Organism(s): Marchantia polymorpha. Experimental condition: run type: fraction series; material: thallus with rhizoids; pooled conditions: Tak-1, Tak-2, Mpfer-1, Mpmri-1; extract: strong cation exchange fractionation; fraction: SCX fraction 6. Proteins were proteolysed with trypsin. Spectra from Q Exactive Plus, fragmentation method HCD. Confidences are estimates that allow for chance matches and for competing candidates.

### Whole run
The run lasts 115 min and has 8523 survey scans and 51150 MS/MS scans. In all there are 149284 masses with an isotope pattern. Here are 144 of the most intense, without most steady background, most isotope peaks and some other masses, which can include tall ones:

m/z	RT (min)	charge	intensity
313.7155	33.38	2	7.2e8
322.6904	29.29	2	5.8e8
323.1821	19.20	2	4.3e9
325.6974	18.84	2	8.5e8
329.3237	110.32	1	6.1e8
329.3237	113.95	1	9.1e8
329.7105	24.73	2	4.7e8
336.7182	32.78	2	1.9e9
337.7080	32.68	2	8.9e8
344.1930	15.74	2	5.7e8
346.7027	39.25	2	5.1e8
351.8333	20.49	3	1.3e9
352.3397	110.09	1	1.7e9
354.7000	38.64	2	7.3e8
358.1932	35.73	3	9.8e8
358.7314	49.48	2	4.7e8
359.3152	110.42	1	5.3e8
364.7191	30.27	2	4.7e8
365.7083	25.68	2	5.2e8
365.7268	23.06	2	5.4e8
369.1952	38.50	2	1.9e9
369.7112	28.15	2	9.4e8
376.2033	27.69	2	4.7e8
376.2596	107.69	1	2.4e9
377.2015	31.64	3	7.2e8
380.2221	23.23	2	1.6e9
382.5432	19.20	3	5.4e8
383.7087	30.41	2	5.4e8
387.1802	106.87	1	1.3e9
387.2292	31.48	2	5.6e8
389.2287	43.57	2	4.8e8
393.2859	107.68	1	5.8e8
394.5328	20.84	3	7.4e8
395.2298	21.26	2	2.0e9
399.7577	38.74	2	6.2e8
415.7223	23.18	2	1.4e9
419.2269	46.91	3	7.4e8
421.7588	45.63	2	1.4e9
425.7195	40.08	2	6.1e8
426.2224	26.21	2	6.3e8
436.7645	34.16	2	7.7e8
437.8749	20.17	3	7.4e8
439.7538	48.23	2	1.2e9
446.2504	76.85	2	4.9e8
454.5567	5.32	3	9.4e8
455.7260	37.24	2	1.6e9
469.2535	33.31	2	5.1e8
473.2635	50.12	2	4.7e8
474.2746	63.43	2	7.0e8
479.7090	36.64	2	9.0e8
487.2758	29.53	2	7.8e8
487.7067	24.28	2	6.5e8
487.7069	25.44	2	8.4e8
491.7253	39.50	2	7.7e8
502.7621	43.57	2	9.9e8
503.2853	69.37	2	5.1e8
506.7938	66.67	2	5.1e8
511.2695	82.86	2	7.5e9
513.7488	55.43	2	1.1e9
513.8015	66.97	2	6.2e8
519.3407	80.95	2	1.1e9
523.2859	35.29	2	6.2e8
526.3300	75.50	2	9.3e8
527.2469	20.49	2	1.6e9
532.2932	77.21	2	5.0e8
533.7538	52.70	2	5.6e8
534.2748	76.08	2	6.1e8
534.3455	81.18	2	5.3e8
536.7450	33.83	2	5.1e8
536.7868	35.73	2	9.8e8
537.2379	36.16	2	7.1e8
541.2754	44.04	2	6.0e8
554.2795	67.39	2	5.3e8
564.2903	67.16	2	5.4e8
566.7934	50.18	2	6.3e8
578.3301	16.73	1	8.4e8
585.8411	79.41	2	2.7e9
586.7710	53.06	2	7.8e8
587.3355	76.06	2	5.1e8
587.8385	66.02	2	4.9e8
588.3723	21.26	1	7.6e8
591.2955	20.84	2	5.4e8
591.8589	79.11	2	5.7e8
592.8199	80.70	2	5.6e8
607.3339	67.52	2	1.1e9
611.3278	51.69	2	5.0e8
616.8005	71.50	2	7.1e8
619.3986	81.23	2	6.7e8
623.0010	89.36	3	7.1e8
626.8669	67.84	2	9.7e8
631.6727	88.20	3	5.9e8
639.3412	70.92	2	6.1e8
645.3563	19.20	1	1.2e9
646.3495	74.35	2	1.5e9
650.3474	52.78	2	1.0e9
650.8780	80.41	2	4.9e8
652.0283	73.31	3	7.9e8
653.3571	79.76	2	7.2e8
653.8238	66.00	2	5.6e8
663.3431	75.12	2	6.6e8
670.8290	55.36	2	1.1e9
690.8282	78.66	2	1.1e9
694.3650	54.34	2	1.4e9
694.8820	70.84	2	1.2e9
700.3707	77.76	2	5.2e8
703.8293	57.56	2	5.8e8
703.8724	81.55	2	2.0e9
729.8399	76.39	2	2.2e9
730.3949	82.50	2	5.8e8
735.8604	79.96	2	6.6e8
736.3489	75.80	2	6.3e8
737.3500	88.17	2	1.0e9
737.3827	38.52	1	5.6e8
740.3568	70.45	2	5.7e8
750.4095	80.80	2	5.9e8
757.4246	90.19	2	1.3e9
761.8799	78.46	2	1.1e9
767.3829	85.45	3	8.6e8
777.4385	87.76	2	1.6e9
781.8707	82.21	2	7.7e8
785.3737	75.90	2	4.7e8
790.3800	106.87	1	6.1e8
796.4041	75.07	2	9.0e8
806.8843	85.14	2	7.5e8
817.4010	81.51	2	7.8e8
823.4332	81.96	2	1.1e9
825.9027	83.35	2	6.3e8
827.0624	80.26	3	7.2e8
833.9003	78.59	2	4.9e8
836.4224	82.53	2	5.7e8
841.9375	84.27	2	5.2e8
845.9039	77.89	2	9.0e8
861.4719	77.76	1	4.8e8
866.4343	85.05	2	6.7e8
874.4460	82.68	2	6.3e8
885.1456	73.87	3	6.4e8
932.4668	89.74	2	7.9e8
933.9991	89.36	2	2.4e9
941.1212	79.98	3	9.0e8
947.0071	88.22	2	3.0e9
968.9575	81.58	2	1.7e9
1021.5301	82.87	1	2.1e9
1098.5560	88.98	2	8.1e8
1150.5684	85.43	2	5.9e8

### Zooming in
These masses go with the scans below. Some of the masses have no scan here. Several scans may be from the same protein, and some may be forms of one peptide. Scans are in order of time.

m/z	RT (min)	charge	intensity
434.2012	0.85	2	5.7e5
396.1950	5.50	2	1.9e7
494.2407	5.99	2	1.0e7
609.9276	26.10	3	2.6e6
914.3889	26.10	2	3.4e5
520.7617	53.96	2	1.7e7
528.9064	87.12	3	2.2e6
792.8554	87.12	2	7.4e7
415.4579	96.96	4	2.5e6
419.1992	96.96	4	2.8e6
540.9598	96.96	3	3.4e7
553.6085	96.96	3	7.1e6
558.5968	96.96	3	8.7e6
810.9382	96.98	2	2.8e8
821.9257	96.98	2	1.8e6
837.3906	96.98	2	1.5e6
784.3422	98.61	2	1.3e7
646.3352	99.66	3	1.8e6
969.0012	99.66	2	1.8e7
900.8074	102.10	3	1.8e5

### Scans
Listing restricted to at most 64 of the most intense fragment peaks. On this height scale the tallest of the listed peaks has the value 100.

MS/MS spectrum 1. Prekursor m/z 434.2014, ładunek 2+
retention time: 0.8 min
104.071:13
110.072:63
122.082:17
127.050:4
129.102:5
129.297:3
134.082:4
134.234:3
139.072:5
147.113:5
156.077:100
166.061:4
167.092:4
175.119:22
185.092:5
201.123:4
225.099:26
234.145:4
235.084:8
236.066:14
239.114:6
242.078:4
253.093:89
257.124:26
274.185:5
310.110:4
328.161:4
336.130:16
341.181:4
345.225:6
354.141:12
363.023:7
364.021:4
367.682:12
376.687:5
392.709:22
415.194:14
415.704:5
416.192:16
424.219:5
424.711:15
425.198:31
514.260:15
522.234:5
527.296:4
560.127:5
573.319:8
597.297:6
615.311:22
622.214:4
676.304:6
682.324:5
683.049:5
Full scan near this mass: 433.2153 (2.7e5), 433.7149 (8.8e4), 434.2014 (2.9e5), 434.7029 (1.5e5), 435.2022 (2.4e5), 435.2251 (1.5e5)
Annotation:
| m/z | ion |
|---|---|
| 156.077 | y1 |
| 257.124 | y2 |
| 328.161 | y3 |
| 415.194 | y4 |
| 514.260 | y5 |
| 615.311 | y6 |
| 376.687 | y7(2+) |
| 253.093 | b2 |
| 354.141 | b3 |
| 239.114 | y2-H2O |
| 597.297 | y6-H2O |
| 367.682 | y7-H2O(2+) |
| 235.084 | b2-H2O |
| 336.130 | b3-H2O |
| 522.234 | b5-H2O |
| 225.099 | a2 |
| 425.198 | precursor-H2O(2+) |
| 201.123 | int TV |
| 110.072 | imm H |
Peptide candidates:
#1 DHTVSATH - secure
From: RNA helicase (AXG93_3661s1020, A0A176VKJ8)

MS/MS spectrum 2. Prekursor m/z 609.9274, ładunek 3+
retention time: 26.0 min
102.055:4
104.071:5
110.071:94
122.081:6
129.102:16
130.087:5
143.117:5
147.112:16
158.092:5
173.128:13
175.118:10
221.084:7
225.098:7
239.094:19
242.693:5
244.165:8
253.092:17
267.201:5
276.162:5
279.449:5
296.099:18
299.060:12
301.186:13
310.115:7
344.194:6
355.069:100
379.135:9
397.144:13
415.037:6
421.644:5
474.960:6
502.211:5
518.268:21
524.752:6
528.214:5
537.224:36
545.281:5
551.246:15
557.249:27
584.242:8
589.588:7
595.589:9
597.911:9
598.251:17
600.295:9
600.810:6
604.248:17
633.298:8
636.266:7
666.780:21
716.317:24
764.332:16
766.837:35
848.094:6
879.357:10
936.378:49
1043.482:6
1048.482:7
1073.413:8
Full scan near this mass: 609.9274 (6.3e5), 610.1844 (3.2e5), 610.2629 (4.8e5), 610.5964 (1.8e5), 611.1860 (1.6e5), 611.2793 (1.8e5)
Annotation:
| m/z | ion |
|---|---|
| 175.118 | y1 |
| 276.162 | y2 |
| 518.268 | y4 |
| 633.298 | y5 |
| 764.332 | y6 |
| 879.357 | y7 |
| 936.378 | y8 |
| 537.224 | y9(2+) |
| 666.780 | y12(2+) |
| 716.317 | y13(2+) |
| 766.837 | y14(2+) |
| 557.249 | y15(3+) |
| 296.099 | b2 |
| 397.144 | b3 |
| 598.251 | b11(2+) |
| 158.092 | y1-NH3 |
| 528.214 | y9-H2O(2+) |
| 379.135 | b3-H2O |
| 636.266 | b6-H2O |
| 604.248 | precursor-NH3(3+) |
| 310.115 | int HGD |
| 110.071 | imm H |
Peptide candidates:
#1 (+43.01)-DHTVSATHGDMDQNTR - probable
From: RNA helicase (AXG93_3661s1020, A0A176VKJ8)

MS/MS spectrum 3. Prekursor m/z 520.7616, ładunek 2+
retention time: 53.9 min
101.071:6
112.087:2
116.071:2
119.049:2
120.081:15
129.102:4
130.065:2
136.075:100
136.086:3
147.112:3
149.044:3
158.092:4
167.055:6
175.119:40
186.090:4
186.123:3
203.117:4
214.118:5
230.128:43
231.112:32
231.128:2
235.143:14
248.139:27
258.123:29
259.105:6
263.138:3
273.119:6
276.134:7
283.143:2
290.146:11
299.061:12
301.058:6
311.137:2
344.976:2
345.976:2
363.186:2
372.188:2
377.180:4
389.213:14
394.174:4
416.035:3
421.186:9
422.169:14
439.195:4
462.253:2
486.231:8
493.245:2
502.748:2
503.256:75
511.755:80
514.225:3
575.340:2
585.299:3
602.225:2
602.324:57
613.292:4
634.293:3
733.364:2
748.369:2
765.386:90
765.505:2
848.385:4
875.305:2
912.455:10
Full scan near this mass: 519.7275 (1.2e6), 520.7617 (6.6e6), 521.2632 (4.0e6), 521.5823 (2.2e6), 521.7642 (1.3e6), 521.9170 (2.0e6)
Annotation:
| m/z | ion |
|---|---|
| 175.119 | y1 |
| 290.146 | y2 |
| 389.213 | y3 |
| 503.256 | y4 |
| 602.324 | y5 |
| 765.386 | y6 |
| 912.455 | y7 |
| 276.134 | b2 |
| 439.195 | b3 |
| 158.092 | y1-NH3 |
| 273.119 | y2-NH3 |
| 372.188 | y3-NH3 |
| 486.231 | y4-NH3 |
| 585.299 | y5-NH3 |
| 258.123 | b2-H2O |
| 259.105 | b2-NH3 |
| 421.186 | b3-H2O |
| 422.169 | b3-NH3 |
| 634.293 | b5-H2O |
| 733.364 | b6-H2O |
| 848.385 | b7-H2O |
| 101.071 | a1 |
| 248.139 | a2 |
| 511.755 | precursor-H2O(2+) |
| 186.123 | int VN-CO |
| 214.118 | int VN |
| 235.143 | int YV-CO |
| 263.138 | int YV |
| 283.143 | int FY-CO |
| 311.137 | int FY |
| 377.180 | int YVN |
| 112.087 | imm R-NH3 |
| 120.081 | imm F |
| 136.075 | imm Y |
Peptide candidates:
#1 QFYVNVDR - secure
From: RNA helicase (AXG93_3661s1020, A0A176VKJ8)

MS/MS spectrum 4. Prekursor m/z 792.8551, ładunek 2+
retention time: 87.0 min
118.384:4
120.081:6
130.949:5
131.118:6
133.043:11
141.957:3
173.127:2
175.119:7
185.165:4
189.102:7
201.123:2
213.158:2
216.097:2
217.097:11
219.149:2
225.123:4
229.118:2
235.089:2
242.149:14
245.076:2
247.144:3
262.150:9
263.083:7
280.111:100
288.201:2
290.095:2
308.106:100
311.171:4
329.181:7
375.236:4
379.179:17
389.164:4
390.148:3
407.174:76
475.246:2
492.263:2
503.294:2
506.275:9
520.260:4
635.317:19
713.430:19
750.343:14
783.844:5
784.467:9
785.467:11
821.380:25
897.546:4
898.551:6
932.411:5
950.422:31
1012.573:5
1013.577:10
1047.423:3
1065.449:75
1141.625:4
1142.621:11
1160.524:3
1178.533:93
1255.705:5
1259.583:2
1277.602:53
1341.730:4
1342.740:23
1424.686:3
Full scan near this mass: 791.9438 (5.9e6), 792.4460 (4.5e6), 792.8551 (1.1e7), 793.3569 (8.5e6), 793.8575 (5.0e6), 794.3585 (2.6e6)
Annotation:
| m/z | ion |
|---|---|
| 175.119 | y1 |
| 262.150 | y2 |
| 375.236 | y3 |
| 506.275 | y4 |
| 635.317 | y5 |
| 750.343 | y6 |
| 821.380 | y7 |
| 950.422 | y8 |
| 1065.449 | y9 |
| 1178.533 | y10 |
| 1277.602 | y11 |
| 308.106 | b2 |
| 407.174 | b3 |
| 520.260 | b4 |
| 932.411 | y8-H2O |
| 1160.524 | y10-H2O |
| 1259.583 | y11-H2O |
| 290.095 | b2-H2O |
| 389.164 | b3-H2O |
| 133.043 | a1 |
| 280.111 | a2 |
| 379.179 | a3 |
| 492.263 | a4 |
| 783.844 | precursor-H2O(2+) |
| 173.127 | int LS-CO |
| 185.165 | int VL-CO |
| 201.123 | int LS |
| 213.158 | int VL |
| 219.149 | int FV-CO |
| 229.118 | int LD |
| 245.076 | int DE |
| 247.144 | int FV |
| 120.081 | imm F |
Peptide candidates:
#1 C(+57.02)FVLDEADEMLSR - secure
From: RNA helicase (AXG93_3661s1020, A0A176VKJ8)
Probably mixed in: IQSLEDLAPLSQLR (2+), giving b2 242.149, y2 288.201, b3 329.181, y4 503.294, y6 713.430, y7 784.467, y8 897.546, y9 1012.573, y10 1141.625, y12 1341.730

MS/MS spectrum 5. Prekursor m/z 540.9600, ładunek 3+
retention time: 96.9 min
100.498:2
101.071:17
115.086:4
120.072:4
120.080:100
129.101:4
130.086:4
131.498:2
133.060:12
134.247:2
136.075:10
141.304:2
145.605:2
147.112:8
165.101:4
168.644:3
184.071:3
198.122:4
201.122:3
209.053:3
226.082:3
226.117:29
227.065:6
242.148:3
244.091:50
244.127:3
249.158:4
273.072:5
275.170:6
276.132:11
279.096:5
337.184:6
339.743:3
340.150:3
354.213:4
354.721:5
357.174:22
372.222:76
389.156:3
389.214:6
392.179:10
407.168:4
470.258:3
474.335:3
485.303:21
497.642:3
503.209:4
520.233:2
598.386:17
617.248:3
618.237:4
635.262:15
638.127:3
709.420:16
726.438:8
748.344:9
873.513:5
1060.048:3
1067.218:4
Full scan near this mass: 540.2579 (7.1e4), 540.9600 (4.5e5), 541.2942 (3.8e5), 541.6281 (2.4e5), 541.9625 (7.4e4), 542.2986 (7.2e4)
Annotation:
| m/z | ion |
|---|---|
| 147.112 | y1 |
| 275.170 | y2 |
| 372.222 | y3 |
| 485.303 | y4 |
| 598.386 | y5 |
| 726.438 | y6 |
| 873.513 | y7 |
| 244.091 | b2 |
| 357.174 | b3 |
| 520.233 | b4 |
| 635.262 | b5 |
| 748.344 | b6 |
| 129.101 | y1-H2O |
| 130.086 | y1-NH3 |
| 354.213 | y3-H2O |
| 709.420 | y6-NH3 |
| 226.082 | b2-H2O |
| 227.065 | b2-NH3 |
| 340.150 | b3-NH3 |
| 503.209 | b4-NH3 |
| 617.248 | b5-H2O |
| 618.237 | b5-NH3 |
| 198.122 | int PQ-CO |
| 226.117 | int PQ |
| 242.148 | int QI |
| 276.132 | int FQ |
| 279.096 | int YD |
| 389.214 | int IFQ |
| 392.179 | int IYD |
| 101.071 | imm Q |
| 120.080 | imm F |
| 136.075 | imm Y |
Peptide candidates:
#1 DQIYDIFQLLPQK - secure
From: RNA helicase (AXG93_3661s1020, A0A176VKJ8)

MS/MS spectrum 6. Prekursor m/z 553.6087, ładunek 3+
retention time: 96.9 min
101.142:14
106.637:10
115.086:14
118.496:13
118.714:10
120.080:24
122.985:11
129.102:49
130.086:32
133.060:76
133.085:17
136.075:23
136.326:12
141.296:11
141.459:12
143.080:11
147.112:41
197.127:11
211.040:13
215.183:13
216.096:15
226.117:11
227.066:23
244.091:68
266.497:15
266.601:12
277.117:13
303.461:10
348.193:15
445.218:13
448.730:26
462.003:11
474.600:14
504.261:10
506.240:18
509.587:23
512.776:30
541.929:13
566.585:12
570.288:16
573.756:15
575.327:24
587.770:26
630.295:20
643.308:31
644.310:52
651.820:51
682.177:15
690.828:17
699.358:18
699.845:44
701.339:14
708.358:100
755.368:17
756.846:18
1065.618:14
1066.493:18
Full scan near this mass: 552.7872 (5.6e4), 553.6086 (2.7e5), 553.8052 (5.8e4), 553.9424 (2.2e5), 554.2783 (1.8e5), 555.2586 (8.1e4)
Annotation:
| m/z | ion |
|---|---|
| 147.112 | y1 |
| 570.288 | y9(2+) |
| 651.820 | y10(2+) |
| 708.358 | y11(2+) |
| 244.091 | b2 |
| 129.102 | y1-H2O |
| 130.086 | y1-NH3 |
| 643.308 | y10-NH3(2+) |
| 699.358 | y11-H2O(2+) |
| 699.845 | y11-NH3(2+) |
| 227.066 | b2-NH3 |
| 216.096 | a2 |
| 120.080 | imm F |
| 136.075 | imm Y |
Peptide candidates:
#1 DQIYDIFQLLPQK plus a calcium ion in place of two protons (+37.947 Da), site not determined - outside chance
From: RNA helicase (AXG93_3661s1020, A0A176VKJ8), if the peptide is right

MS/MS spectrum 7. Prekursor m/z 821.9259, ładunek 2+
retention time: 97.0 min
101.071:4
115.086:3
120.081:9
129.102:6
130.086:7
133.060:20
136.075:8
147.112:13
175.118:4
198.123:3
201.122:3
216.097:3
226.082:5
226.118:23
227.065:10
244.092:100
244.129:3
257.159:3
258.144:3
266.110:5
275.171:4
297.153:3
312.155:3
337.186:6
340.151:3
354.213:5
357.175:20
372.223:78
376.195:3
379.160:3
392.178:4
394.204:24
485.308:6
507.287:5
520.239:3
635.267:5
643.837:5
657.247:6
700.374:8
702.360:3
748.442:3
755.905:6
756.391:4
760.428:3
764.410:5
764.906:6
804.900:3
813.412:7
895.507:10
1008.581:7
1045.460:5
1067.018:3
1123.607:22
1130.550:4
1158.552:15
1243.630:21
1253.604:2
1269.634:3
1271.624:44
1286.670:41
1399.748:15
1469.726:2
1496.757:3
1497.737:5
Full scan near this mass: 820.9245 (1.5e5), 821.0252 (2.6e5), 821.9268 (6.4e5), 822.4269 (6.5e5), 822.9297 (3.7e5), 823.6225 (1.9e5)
Annotation: -
Peptide candidates: none found

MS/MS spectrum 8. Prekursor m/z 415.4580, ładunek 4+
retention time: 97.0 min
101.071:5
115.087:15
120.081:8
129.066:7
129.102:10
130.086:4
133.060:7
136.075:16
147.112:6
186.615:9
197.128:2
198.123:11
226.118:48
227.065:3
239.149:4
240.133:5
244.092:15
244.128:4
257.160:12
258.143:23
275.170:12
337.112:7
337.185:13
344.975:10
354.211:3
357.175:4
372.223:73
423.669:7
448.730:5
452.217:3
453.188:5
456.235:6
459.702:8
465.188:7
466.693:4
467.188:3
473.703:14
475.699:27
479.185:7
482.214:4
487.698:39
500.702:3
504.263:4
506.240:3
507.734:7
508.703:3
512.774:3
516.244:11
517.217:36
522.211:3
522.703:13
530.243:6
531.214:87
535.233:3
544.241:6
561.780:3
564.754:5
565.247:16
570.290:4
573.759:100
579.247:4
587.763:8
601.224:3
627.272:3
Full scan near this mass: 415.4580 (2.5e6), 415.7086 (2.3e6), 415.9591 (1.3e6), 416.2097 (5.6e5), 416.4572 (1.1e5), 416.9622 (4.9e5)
Annotation: -
Peptide candidates: no confident match

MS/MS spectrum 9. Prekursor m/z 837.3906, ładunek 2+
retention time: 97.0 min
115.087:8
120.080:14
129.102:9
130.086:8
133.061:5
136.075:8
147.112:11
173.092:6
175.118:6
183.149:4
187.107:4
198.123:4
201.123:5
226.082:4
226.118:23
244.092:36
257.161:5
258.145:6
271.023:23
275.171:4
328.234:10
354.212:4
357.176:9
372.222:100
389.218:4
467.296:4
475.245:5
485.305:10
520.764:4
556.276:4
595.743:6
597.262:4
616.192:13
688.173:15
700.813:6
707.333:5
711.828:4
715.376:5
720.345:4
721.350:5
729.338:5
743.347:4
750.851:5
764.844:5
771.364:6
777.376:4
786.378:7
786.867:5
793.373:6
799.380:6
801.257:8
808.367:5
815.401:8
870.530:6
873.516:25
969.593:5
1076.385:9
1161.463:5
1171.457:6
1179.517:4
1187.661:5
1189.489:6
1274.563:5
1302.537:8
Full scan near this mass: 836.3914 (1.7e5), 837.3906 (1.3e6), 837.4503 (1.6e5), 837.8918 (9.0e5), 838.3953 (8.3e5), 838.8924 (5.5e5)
Compared with scan 5, the neutral mass is about 52.91 Da heavier. Shared peaks include scan 5's b2, b3, y1, y2, y3, y4 and y7. Shifted by that mass: scan 5's b5 to 688.173, b6 to 801.257.
Annotation:
| m/z | ion |
|---|---|
| 147.112 | y1 |
| 275.171 | y2 |
| 372.222 | y3 |
| 485.305 | y4 |
| 873.516 | y7 |
| 244.092 | b2 |
| 357.176 | b3 |
| 688.173 | b5 |
| 801.257 | b6 |
| 1076.385 | b8 |
| 1302.537 | b10 |
| 129.102 | y1-H2O |
| 130.086 | y1-NH3 |
| 257.161 | y2-H2O |
| 258.145 | y2-NH3 |
| 354.212 | y3-H2O |
| 467.296 | y4-H2O |
| 707.333 | y11-NH3(2+) |
| 771.364 | y12-NH3(2+) |
| 226.082 | b2-H2O |
| 1171.457 | b9-H2O |
| 1274.563 | a10 |
| 198.123 | int PQ-CO |
| 226.118 | int PQ |
| 389.218 | int IFQ |
| 120.080 | imm F |
| 136.075 | imm Y |
Peptide candidates:
#1 DQIYDIFQLLPQK and an iron(III) ion in place of three protons (+52.911 Da), position not fixed by the fragments - probable
From: RNA helicase (AXG93_3661s1020, A0A176VKJ8)

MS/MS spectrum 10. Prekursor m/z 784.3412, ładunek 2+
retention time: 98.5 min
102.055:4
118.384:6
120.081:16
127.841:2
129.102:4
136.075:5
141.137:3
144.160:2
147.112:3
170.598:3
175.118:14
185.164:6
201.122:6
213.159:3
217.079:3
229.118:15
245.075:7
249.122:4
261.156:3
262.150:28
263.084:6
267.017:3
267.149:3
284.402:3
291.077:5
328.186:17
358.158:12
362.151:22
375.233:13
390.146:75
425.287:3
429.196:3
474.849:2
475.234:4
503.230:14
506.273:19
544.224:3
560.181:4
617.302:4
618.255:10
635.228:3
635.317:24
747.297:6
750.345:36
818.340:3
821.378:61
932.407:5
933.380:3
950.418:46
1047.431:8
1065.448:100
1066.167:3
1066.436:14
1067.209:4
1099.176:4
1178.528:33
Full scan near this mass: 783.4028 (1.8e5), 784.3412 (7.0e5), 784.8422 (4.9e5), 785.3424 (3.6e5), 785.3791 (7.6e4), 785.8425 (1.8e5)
Against scan 4, the neutral mass is about 17.03 Da lighter. Recurring here: scan 4's y3, y4, y5, y6, y7, y8, y9 and y10. Shifted by that mass: scan 4's b2 to 291.077, b3 to 390.146, b4 to 503.230.
Annotation:
| m/z | ion |
|---|---|
| 175.118 | y1 |
| 262.150 | y2 |
| 375.233 | y3 |
| 506.273 | y4 |
| 635.317 | y5 |
| 750.345 | y6 |
| 821.378 | y7 |
| 950.418 | y8 |
| 1065.448 | y9 |
| 1178.528 | y10 |
| 291.077 | b2 |
| 390.146 | b3 |
| 503.230 | b4 |
| 618.255 | b5 |
| 747.297 | b6 |
| 818.340 | b7 |
| 617.302 | y5-H2O |
| 932.407 | y8-H2O |
| 1047.431 | y9-H2O |
| 263.084 | a2 |
| 362.151 | a3 |
| 475.234 | a4 |
| 185.164 | int VL-CO |
| 201.122 | int LS |
| 213.159 | int VL |
| 217.079 | int DE-CO |
| 229.118 | int LD |
| 245.075 | int DE |
| 328.186 | int VLD |
| 358.158 | int LDE |
| 429.196 | int LDEA |
| 102.055 | imm E |
| 120.081 | imm F |
Peptide candidates:
#1 C(+39.99)FVLDEADEMLSR - favoured
From: RNA helicase (AXG93_3661s1020, A0A176VKJ8), if the peptide is right

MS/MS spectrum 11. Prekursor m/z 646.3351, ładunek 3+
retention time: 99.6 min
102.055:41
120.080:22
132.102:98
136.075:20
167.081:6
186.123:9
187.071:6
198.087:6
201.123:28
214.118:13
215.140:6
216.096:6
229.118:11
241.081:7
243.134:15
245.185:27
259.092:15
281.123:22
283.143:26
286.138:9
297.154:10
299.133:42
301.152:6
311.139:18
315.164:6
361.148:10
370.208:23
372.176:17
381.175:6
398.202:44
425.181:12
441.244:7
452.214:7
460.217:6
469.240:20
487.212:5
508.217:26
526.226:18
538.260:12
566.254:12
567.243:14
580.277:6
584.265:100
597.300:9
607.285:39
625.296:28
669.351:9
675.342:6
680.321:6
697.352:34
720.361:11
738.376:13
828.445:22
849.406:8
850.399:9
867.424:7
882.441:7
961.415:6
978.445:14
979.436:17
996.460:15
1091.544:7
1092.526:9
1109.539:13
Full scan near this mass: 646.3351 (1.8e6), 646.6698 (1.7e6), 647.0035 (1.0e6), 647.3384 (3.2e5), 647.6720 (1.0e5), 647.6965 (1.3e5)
Annotation:
| m/z | ion |
|---|---|
| 132.102 | y1 |
| 245.185 | y2 |
| 828.445 | y8 |
| 311.139 | b2 |
| 425.181 | b3 |
| 526.226 | b4 |
| 625.296 | b5 |
| 738.376 | b6 |
| 867.424 | b7 |
| 996.460 | b8 |
| 1109.539 | b9 |
| 508.217 | b4-H2O |
| 607.285 | b5-H2O |
| 720.361 | b6-H2O |
| 849.406 | b7-H2O |
| 850.399 | b7-NH3 |
| 978.445 | b8-H2O |
| 979.436 | b8-NH3 |
| 1091.544 | b9-H2O |
| 1092.526 | b9-NH3 |
| 283.143 | a2 |
| 597.300 | a5 |
| 186.123 | int NV-CO |
| 187.071 | int AD |
| 198.087 | int NT-H2O |
| 201.123 | int TV |
| 214.118 | int NV |
| 215.140 | int IE-CO |
| 216.096 | int NT |
| 229.118 | int DL |
| 241.081 | int EE-H2O |
| 243.134 | int IE |
| 259.092 | int EE |
| 281.123 | int PSN-H2O |
| 286.138 | int VAD |
| 297.154 | int NTV-H2O |
| 299.133 | int PSN |
| 301.152 | int SNV |
| 315.164 | int NTV |
| 372.176 | int IEE |
| 398.202 | int PSNV |
| 469.240 | int PSNVA |
| 584.265 | int PSNVAD |
| 102.055 | imm E |
| 120.080 | imm F |
| 136.075 | imm Y |
Peptide candidates:
#1 FYNTVIEELPSNVADLL - secure
From: RNA helicase (AXG93_3661s1020, A0A176VKJ8)

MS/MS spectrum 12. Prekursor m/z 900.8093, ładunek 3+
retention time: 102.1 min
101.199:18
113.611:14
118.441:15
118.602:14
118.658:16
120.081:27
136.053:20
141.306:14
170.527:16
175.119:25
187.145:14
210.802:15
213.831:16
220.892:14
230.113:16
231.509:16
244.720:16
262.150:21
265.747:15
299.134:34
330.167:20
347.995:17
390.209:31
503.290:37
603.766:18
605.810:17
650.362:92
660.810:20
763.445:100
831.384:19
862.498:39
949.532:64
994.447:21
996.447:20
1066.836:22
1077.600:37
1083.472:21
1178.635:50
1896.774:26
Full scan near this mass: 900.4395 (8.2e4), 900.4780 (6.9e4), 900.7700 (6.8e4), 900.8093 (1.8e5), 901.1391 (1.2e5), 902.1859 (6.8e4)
Annotation:
| m/z | ion |
|---|---|
| 175.119 | y1 |
| 390.209 | y3 |
| 503.290 | y4 |
| 650.362 | y5 |
| 763.445 | y6 |
| 862.498 | y7 |
| 949.532 | y8 |
| 1077.600 | y9 |
| 1178.635 | y10 |
| 330.167 | b3 |
| 831.384 | b7 |
| 994.447 | b8 |
| 230.113 | int TQ |
| 120.081 | imm F |
Peptide candidates:
#1 LDTLC(+57.02)DLYETLAITQSVIFINTR via the M+1 peak - secure
From: RNA helicase (AXG93_3661s1020, A0A176VKJ8)

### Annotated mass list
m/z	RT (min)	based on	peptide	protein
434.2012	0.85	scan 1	DHTVSATH	RNA helicase (A0A176VKJ8)
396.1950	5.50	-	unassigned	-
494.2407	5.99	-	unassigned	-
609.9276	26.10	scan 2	(+43.01)-DHTVSATHGDMDQNTR	RNA helicase (A0A176VKJ8)
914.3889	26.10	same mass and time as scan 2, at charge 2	(+43.01)-DHTVSATHGDMDQNTR	RNA helicase (A0A176VKJ8)
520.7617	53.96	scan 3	QFYVNVDR	RNA helicase (A0A176VKJ8)
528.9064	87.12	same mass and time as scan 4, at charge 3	C(+57.02)FVLDEADEMLSR	RNA helicase (A0A176VKJ8)
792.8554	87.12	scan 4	C(+57.02)FVLDEADEMLSR	RNA helicase (A0A176VKJ8)
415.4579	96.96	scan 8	unassigned	-
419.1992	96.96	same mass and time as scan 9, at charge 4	DQIYDIFQLLPQK + an iron(III) ion in place of three protons (+52.911 Da) (site open)	RNA helicase (A0A176VKJ8)
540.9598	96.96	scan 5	DQIYDIFQLLPQK	RNA helicase (A0A176VKJ8)
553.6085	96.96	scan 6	DQIYDIFQLLPQK, carrying a calcium ion in place of two protons (+37.947 Da) at an undetermined site (only a guess)	RNA helicase (A0A176VKJ8), if the peptide is right
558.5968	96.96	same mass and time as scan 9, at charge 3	DQIYDIFQLLPQK, carrying an iron(III) ion in place of three protons (+52.911 Da) at an undetermined site	RNA helicase (A0A176VKJ8)
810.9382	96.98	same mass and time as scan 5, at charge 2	DQIYDIFQLLPQK	RNA helicase (A0A176VKJ8)
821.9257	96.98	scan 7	unassigned	-
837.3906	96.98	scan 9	DQIYDIFQLLPQK + an iron(III) ion in place of three protons (+52.911 Da) (site open)	RNA helicase (A0A176VKJ8)
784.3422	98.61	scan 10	C(+39.99)FVLDEADEMLSR (uncertain)	RNA helicase (A0A176VKJ8), if the peptide is right
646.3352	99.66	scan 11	FYNTVIEELPSNVADLL	RNA helicase (A0A176VKJ8)
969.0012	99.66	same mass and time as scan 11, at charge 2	FYNTVIEELPSNVADLL	RNA helicase (A0A176VKJ8)
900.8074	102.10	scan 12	LDTLC(+57.02)DLYETLAITQSVIFINTR via the M+1 peak	RNA helicase (A0A176VKJ8)

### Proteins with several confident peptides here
- Scans 1, 2, 3, 4, 5, 9, 11 and 12: 7 peptides of RNA helicase (AXG93_3661s1020, A0A176VKJ8). These scans cover residues 233-245, 249-261, 303-310, 315-337, 351-366 and 445-461 of its 461 residues. Scans 6 and 10 may belong here too.